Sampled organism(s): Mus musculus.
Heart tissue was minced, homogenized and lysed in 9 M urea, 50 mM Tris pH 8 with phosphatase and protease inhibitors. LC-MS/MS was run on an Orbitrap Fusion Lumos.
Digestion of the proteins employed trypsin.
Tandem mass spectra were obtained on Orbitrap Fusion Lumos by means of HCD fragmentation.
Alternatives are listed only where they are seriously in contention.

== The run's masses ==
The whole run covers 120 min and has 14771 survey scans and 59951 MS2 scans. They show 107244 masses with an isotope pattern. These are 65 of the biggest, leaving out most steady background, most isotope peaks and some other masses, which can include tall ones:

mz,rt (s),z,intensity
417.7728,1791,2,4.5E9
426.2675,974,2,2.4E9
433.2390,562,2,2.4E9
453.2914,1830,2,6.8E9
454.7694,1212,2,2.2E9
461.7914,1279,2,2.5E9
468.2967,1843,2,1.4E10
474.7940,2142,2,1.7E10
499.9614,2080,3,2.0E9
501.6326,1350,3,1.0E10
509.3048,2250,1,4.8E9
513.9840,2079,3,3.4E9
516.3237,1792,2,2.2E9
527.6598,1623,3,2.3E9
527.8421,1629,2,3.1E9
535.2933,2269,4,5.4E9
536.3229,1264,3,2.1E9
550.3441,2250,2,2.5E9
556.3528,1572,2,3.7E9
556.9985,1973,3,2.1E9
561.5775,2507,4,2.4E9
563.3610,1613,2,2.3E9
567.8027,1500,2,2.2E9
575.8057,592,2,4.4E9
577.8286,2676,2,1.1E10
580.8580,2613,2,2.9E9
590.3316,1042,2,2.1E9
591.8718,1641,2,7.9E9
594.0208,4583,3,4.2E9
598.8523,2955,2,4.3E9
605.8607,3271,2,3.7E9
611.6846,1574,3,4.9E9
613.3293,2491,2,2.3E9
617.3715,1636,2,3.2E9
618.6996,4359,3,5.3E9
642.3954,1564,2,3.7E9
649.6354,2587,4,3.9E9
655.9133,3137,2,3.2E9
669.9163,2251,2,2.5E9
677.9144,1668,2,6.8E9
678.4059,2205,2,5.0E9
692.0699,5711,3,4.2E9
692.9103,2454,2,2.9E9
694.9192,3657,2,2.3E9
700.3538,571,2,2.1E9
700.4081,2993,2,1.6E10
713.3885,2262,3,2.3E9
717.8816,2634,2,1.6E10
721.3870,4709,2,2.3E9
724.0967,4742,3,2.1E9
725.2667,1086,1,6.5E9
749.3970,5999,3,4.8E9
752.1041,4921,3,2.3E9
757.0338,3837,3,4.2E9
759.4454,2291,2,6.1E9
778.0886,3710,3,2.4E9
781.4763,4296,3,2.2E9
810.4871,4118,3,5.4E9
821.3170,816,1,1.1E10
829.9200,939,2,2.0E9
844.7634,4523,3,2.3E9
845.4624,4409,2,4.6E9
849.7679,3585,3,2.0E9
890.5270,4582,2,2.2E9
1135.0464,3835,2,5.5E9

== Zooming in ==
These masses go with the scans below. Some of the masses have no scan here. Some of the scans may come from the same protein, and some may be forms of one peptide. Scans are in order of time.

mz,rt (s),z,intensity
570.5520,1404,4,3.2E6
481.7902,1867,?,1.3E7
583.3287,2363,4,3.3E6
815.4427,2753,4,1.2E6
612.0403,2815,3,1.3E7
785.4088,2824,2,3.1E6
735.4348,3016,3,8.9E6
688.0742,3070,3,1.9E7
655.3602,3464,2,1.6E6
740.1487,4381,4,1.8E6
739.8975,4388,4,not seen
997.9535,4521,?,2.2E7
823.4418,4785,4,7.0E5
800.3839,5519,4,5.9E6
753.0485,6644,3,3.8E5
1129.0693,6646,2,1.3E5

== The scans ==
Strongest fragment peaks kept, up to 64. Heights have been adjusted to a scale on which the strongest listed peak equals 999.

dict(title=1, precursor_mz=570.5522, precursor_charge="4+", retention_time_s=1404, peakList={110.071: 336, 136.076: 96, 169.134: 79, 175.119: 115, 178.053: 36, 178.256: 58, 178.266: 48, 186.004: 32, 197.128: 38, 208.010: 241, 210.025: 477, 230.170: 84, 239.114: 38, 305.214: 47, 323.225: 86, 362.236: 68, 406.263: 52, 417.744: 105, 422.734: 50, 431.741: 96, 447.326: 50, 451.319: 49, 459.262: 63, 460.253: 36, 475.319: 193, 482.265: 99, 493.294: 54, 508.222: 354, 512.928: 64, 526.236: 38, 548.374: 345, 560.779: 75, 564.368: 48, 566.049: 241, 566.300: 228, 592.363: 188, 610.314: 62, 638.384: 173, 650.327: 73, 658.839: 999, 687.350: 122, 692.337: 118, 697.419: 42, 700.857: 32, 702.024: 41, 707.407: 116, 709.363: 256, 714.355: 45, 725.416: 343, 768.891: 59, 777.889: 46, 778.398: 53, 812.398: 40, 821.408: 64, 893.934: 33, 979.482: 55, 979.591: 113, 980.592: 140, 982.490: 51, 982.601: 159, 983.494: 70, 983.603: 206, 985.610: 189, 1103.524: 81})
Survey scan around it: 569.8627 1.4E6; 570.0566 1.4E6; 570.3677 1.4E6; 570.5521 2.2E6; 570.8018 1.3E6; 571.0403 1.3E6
Peak assignments:
y1	175.119
y5	692.337
y9++	560.779
y10++	610.314
y11++	658.839
y12++	709.363
y13++	777.889
y14++	821.408
b1	362.236
b2	475.319
b3	638.384
b4	725.416
b5++	431.741
b6++	482.265
y9-NH3	1103.524
y11-NH3++	650.327
y13-H2O++	768.891
y14-H2O++	812.398
y15-H2O++	893.934
b4-H2O	707.407
b5-H2O++	422.734
a2	447.326
a4	697.419
precursor-H2O++++	566.049
precursor-NH3++++	566.300
PV-CO internal	169.134
PV internal	197.128
HT internal	239.114
immonium H	110.071
immonium Y	136.076
cleaved tag	305.214
Interpretation: [TMTpro]-GIYSHTPVSQGRPEQYR [0.99]

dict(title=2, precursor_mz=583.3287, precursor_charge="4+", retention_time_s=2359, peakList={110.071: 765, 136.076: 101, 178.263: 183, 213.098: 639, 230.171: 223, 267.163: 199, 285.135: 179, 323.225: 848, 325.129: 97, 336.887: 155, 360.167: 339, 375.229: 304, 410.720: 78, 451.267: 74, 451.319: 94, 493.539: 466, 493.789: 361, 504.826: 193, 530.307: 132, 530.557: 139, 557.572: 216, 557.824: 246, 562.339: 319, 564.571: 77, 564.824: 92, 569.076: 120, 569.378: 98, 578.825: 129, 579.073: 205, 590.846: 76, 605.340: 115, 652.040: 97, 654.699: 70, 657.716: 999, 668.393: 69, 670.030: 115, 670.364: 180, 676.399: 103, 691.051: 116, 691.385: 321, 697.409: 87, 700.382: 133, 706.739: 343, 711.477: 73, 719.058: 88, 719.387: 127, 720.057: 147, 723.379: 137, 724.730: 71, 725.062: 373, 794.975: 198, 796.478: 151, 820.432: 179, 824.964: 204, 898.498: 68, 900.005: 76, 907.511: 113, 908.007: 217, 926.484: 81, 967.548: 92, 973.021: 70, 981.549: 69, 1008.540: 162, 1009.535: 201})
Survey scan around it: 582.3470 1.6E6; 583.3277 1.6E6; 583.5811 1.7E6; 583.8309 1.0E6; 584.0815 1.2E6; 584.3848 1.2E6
Peak assignments: no assignments
Interpretation: no peptide assigned

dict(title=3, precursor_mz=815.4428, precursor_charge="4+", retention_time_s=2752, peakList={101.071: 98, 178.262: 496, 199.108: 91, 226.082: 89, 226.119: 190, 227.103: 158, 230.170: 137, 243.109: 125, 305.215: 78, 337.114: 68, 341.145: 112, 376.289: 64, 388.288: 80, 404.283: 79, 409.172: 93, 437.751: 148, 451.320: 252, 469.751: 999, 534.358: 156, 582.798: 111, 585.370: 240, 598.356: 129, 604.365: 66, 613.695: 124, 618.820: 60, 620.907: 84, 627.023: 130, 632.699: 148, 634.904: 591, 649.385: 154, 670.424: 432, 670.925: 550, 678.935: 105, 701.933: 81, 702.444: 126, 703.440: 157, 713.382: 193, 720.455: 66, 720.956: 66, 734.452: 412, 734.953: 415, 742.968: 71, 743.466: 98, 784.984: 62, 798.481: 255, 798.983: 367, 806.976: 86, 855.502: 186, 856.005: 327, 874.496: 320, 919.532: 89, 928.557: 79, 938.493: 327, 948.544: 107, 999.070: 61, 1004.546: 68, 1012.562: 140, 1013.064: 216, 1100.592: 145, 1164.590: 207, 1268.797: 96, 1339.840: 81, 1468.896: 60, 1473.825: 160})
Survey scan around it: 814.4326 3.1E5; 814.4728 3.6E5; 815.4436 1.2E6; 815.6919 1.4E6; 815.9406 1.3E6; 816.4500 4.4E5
Peak assignments:
y1	451.320
y2	598.356
y3	713.382
y5	938.493
y5++	469.751
y7	1164.590
y7++	582.798
b1	404.283
b8++	585.370
b9	1268.797
b9++	634.904
b10	1339.840
b10++	670.424
b11++	734.452
b12++	798.481
b13++	855.502
b14++	919.532
b16++	1012.562
y2-CH4SO	534.358
y3-CH4SO	649.385
y5-CH4SO	874.496
y5-CH4SO++	437.751
y7-CH4SO	1100.592
a1	376.289
PE-CO internal	199.108
PQ internal	226.119
PE internal	227.103
QN internal	243.109
PQD internal	341.145
immonium Q	101.071
cleaved tag	305.215
b10++ isotope	670.925
b11++ isotope	734.953
b12++ isotope	798.983
b13++ isotope	856.005
b16++ isotope	1013.064
Interpretation: [TMTpro]-VLRPQVTAVAQQNQGEAPEPQDM[Oxidation]K[TMTpro] [0.99]

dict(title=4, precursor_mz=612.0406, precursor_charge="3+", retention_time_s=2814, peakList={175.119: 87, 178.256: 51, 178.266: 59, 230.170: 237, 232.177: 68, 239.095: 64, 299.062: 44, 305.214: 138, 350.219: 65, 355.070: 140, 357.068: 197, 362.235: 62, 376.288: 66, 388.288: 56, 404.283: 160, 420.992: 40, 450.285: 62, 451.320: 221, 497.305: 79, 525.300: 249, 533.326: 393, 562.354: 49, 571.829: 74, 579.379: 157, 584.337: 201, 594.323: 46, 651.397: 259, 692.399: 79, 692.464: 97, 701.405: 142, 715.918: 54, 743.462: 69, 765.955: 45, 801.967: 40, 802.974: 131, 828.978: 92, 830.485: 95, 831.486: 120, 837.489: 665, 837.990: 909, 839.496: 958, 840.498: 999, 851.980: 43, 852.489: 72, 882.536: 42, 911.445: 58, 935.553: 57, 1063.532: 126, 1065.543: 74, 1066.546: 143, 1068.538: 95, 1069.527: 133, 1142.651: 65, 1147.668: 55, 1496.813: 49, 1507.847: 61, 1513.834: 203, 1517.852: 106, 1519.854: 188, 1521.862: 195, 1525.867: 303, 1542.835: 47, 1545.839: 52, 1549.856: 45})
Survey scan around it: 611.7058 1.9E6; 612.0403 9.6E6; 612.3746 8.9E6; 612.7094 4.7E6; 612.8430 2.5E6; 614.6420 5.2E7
Peak assignments:
y1	451.320
y2	579.379
y3	692.464
y5	935.553
y8++	651.397
y9++	715.918
b1	404.283
b2	533.326
b4	743.462
b5++	450.285
b7	1142.651
b7++	571.829
b9++	692.399
y2-NH3	562.354
b5-NH3	882.536
a1	376.288
cleaved tag	305.214
Interpretation: [TMTpro]-VEPLRNELQK[TMTpro] [0.99]

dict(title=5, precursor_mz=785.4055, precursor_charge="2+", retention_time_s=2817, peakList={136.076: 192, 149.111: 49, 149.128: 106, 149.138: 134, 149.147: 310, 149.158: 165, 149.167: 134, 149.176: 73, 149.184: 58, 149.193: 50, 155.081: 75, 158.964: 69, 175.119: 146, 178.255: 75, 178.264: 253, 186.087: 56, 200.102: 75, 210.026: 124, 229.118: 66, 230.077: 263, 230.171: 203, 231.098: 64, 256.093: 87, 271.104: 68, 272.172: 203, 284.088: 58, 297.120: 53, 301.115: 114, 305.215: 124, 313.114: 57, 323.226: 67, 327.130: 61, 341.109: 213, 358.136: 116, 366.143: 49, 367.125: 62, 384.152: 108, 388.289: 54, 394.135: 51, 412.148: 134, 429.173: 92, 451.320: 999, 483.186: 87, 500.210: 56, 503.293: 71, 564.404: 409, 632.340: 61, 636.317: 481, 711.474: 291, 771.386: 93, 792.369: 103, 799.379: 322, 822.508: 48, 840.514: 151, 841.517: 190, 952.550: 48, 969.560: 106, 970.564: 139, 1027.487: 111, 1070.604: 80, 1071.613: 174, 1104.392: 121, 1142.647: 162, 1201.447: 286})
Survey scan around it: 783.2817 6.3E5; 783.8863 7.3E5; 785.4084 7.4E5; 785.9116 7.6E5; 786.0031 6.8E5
Peak assignments:
y1	451.320
y2	564.404
y3	711.474
y4	840.514
y5	969.560
y6	1070.604
b2	230.077
b3	301.115
b4	358.136
b5	429.173
b6	500.210
y4-H2O	822.508
b3-NH3	284.088
b4-NH3	341.109
b5-NH3	412.148
b6-NH3	483.186
AGA internal	200.102
cleaved tag	305.215
Interpretation: DNAGAATEEFIK[TMTpro] [0.99]

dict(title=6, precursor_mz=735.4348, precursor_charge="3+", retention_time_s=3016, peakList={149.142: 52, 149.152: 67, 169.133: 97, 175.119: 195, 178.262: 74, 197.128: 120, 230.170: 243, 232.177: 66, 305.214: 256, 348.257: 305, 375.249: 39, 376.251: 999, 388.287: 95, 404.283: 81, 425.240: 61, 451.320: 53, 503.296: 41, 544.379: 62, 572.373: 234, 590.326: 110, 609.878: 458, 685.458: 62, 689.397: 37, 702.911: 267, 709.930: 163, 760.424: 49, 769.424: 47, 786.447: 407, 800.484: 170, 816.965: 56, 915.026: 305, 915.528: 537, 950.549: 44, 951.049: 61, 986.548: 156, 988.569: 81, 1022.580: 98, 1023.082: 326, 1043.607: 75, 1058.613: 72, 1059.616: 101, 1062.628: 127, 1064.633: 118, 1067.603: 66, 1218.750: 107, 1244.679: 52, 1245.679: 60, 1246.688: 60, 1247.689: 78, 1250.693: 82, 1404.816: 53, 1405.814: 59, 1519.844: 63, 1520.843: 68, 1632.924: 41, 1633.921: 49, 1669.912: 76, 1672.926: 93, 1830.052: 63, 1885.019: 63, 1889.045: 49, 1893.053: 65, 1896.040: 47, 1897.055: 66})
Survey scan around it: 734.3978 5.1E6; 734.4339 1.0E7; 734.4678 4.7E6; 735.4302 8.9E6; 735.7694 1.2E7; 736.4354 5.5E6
Peak assignments:
y1	175.119
y4	503.296
y5	590.326
y6	689.397
y7	786.447
y8	1218.750
y8++	609.878
y10	1404.816
y10++	702.911
y11	1519.844
y11++	760.424
y12	1632.924
y12++	816.965
y14++	915.026
b1	376.251
b3	572.373
b4	685.458
b5	800.484
b7	986.548
b8++	709.930
y7-NH3	769.424
a1	348.257
a3	544.379
PV-CO internal	169.133
PV internal	197.128
PVID internal	425.240
cleaved tag	305.214
y14++ isotope	915.528
y10 isotope	1405.814
y11 isotope	1520.843
y12 isotope	1633.921
Interpretation: [TMTpro]-APVIDADK[TMTpro]PVSSQLR [0.99]

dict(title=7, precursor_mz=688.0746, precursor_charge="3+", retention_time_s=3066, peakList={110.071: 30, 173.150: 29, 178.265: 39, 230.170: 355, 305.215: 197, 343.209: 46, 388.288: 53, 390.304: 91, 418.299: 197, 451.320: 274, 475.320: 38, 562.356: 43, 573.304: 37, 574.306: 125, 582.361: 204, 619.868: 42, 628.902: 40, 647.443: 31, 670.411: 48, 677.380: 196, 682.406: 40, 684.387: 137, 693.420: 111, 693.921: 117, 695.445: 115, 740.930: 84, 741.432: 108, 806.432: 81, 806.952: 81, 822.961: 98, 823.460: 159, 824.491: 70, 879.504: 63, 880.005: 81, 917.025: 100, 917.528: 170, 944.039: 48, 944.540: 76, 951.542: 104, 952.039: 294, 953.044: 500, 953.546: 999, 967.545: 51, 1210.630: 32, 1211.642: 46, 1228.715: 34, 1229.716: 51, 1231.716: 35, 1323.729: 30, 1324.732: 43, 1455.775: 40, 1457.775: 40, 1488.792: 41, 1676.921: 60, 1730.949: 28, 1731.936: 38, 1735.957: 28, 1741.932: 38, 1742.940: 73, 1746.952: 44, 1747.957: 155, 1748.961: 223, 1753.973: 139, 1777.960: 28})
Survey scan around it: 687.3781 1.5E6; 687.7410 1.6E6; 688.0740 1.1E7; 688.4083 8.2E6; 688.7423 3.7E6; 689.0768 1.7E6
Peak assignments:
y1	451.320
y2	582.361
y3	695.445
y4	824.491
y5++	628.902
y6++	693.420
y9++	822.961
b1	418.299
b2	475.320
b3	562.356
b4	677.380
b6++	619.868
b7++	684.387
b8++	740.930
a1	390.304
cleaved tag	305.215
y6++ isotope	693.921
b8++ isotope	741.432
y9++ isotope	823.460
Interpretation: [TMTpro]-LGSDEK[TMTpro]EIMK[TMTpro] [0.99]

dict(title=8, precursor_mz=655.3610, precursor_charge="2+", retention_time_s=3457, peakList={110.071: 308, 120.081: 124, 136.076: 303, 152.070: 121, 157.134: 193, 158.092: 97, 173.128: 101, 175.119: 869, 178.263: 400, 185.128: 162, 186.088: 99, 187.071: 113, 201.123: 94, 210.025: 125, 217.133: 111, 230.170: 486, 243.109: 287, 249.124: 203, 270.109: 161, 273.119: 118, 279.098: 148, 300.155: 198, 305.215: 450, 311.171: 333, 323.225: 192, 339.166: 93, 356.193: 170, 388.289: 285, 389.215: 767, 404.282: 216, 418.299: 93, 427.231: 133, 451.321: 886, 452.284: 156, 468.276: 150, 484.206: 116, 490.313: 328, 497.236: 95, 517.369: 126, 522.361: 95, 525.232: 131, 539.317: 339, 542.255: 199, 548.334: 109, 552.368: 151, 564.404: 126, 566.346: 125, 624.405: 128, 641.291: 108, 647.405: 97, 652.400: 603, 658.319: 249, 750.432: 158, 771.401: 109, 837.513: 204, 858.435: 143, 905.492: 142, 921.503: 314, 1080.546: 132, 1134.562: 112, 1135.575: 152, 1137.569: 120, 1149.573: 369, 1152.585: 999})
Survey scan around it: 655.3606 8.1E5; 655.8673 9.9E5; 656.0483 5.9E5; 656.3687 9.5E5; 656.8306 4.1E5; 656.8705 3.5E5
Peak assignments:
y1	175.119
y3	389.215
y6	658.319
y7	771.401
y8	858.435
b1	452.284
b2	539.317
b3	652.400
b6	921.503
y1-NH3	158.092
y2-NH3	273.119
y6-NH3	641.291
a3	624.405
PGD internal	270.109
PGDVD internal	484.206
immonium F	120.081
cleaved tag	305.215
Interpretation: [TMTpro]-FSLPGDVDR [0.99]

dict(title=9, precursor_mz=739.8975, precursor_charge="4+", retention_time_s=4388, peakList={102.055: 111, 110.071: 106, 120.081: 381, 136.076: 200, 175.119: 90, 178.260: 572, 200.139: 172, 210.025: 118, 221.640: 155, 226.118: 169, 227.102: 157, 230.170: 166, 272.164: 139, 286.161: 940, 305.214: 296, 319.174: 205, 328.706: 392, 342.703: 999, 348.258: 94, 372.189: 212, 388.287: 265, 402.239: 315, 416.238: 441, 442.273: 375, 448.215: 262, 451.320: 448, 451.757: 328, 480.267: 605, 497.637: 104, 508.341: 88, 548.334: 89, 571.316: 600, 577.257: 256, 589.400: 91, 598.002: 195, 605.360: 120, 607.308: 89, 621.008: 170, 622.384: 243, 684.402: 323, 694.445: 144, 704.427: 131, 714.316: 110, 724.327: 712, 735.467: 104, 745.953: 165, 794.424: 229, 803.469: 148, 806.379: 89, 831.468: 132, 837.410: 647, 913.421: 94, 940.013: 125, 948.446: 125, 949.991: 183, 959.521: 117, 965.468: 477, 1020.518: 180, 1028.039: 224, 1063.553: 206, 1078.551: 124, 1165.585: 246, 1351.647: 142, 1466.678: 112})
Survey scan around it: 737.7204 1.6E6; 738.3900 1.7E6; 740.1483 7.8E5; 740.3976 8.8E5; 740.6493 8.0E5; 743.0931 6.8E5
Peak assignments:
y1	175.119
y3	319.174
y4	448.215
y5	577.257
y6	724.327
y7	837.410
y8	965.468
y9	1078.551
y10	1165.585
y12	1351.647
y13	1466.678
y14++	949.991
y16++	1028.039
y17++	1063.553
b1	442.273
b1++	221.640
b2	571.316
b2++	286.161
b3	684.402
b3++	342.703
b4	831.468
b4++	416.238
b5++	451.757
b6	959.521
b6++	480.267
b8++	745.953
b8+++	497.637
b9++	803.469
b11+++	598.002
b12++	940.013
y8-NH3	948.446
K[TMTpro]D internal	548.334
GVK[TMTpro] internal	589.400
K[TMTpro]DG internal	605.360
GVK[TMTpro]D internal	704.427
immonium E	102.055
immonium H	110.071
immonium F	120.081
cleaved tag	305.214
Interpretation: [TMTpro]-HELFAGVK[TMTpro]DGESLQLFEEGSR [0.99]

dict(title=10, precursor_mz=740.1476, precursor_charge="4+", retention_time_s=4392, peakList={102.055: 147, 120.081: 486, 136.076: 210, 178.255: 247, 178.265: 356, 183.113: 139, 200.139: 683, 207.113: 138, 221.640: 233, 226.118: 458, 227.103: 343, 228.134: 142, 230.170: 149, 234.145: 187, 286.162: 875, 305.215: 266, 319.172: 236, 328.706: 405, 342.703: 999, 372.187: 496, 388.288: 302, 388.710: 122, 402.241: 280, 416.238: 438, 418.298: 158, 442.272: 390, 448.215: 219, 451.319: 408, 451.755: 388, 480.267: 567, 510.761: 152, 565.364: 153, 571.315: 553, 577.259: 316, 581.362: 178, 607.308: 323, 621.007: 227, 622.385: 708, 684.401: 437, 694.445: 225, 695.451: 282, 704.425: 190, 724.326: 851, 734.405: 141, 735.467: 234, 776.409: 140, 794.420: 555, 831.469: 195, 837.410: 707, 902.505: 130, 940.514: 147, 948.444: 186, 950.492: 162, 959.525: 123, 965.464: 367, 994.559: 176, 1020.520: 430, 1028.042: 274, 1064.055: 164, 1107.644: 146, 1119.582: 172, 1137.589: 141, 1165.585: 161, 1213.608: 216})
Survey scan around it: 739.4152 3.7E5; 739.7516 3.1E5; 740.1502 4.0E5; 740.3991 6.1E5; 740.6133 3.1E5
Peak assignments:
y3	319.172
y4	448.215
y5	577.259
y6	724.326
y7	837.410
y8	965.464
y10	1165.585
y16++	1028.042
b1	442.272
b1++	221.640
b2	571.315
b2++	286.162
b3	684.401
b3++	342.703
b4	831.469
b4++	416.238
b5	902.505
b5++	451.755
b6	959.525
b6++	480.267
y8-NH3	948.444
AGV internal	228.134
GVK[TMTpro]D internal	704.425
K[TMTpro]DGE internal	734.405
immonium E	102.055
immonium F	120.081
cleaved tag	305.215
Interpretation: [TMTpro]-HELFAGVK[TMTpro]DGESLQLFEEGSR with an M+1 precursor [0.99]

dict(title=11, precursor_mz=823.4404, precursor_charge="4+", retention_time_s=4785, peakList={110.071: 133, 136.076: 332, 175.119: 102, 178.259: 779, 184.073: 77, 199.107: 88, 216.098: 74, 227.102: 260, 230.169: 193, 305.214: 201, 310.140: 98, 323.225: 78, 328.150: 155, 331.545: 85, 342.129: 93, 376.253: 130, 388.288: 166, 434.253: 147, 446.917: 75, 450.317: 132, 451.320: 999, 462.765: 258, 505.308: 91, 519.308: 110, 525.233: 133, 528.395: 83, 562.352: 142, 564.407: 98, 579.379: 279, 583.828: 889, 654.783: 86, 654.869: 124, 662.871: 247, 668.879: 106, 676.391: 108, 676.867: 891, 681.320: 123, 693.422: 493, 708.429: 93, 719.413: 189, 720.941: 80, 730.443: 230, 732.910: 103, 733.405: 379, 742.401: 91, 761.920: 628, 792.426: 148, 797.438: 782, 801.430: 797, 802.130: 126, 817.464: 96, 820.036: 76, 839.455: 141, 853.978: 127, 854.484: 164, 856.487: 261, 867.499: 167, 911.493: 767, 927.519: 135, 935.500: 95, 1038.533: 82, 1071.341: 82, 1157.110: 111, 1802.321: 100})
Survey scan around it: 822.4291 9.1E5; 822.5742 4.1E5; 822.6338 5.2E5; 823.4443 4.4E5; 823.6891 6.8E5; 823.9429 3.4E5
Peak assignments:
y1	451.320
y2	579.379
y3	693.422
y4	856.487
y5	927.519
b4	730.443
b5	867.499
b5++	434.253
b6++	462.765
b7++	519.308
b8++	583.828
b9++	676.867
b10++	733.405
b11++	761.920
b12++	797.438
b13++	853.978
b14++	911.493
y2-NH3	562.352
y3-NH3	676.391
y4-NH3	839.455
TP internal	199.107
TGG internal	216.098
PE internal	227.102
PET-H2O internal	310.140
PET internal	328.150
DPE internal	342.129
immonium H	110.071
immonium Y	136.076
cleaved tag	305.214
b13++ isotope	854.484
Interpretation: [TMTpro]-QTPVHGLEWIGAIDPETGGTAYNQK[TMTpro] [0.98]

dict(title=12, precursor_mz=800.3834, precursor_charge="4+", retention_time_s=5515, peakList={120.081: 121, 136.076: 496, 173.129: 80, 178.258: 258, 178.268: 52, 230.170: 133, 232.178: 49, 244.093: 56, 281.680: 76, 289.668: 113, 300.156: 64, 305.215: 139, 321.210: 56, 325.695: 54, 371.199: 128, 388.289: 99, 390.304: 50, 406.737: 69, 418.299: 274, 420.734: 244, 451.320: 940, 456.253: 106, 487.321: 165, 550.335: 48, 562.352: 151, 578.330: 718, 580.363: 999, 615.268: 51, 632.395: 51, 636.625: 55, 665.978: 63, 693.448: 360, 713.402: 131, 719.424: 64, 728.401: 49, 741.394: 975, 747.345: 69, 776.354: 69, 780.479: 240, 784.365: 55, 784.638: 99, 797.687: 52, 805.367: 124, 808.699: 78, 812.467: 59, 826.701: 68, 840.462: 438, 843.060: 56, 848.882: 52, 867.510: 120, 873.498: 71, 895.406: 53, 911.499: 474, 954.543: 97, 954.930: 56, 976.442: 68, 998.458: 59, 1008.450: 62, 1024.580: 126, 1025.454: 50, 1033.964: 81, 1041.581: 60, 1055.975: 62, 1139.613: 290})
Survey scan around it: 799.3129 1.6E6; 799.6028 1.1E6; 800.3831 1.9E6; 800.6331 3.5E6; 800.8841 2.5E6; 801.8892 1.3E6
Peak assignments: no assignments
Interpretation: not identified

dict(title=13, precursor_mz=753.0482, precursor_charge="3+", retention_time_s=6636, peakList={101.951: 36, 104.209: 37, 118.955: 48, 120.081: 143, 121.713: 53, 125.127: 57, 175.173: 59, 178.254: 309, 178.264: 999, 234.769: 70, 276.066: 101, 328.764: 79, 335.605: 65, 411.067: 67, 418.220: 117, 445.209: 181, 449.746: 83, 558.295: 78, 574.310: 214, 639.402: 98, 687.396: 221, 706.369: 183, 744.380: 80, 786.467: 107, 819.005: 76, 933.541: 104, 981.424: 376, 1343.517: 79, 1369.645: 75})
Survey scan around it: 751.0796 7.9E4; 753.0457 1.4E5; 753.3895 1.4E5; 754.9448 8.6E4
Peak assignments:
y3	418.220
y5	574.310
y6	687.396
y7	786.467
y8	933.541
b4	706.369
b6	981.424
immonium F	120.081
Interpretation: [TMTpro]-GTNEC[Carbamidomethyl]DIETFVLGVWGR [0.90]

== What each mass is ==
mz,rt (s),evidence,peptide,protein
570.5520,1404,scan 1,[TMTpro]-GIYSHTPVSQGRPEQYR,Tinagl1
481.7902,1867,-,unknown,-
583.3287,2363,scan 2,unknown,-
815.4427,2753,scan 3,[TMTpro]-VLRPQVTAVAQQNQGEAPEPQDM[Oxidation]K[TMTpro],Dync1h1
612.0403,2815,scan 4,[TMTpro]-VEPLRNELQK[TMTpro],Dync1h1
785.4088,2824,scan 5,DNAGAATEEFIK[TMTpro],Aldoc
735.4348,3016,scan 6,[TMTpro]-APVIDADK[TMTpro]PVSSQLR,Dync1h1
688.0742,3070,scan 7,[TMTpro]-LGSDEK[TMTpro]EIMK[TMTpro],Tinagl1
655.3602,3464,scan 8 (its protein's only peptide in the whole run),[TMTpro]-FSLPGDVDR,Pdss1 (rests on one peptide)
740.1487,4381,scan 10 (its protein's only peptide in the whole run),[TMTpro]-HELFAGVK[TMTpro]DGESLQLFEEGSR with an M+1 precursor,Fars2 (rests on one peptide)
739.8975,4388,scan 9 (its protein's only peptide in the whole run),[TMTpro]-HELFAGVK[TMTpro]DGESLQLFEEGSR,Fars2 (rests on one peptide)
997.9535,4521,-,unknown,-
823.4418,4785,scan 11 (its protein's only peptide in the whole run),[TMTpro]-QTPVHGLEWIGAIDPETGGTAYNQK[TMTpro],Ighv1-15 (rests on one peptide)
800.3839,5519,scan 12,unknown,-
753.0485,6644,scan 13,[TMTpro]-GTNEC[Carbamidomethyl]DIETFVLGVWGR,Tinagl1
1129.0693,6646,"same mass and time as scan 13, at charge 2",[TMTpro]-GTNEC[Carbamidomethyl]DIETFVLGVWGR,Tinagl1

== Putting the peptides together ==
- Scans 1, 7 and 13: 3 peptides of Tubulointerstitial nephritis antigen-like (Tinagl1, Q99JR5). These scans cover residues 345-354, 378-394 and 441-457 of its 466 residues.
- Scans 3, 4 and 6: 3 peptides of Cytoplasmic dynein 1 heavy chain 1 (Dync1h1, Q9JHU4). These scans cover residues 120-134, 481-504 and 3407-3416 of its 4644 residues.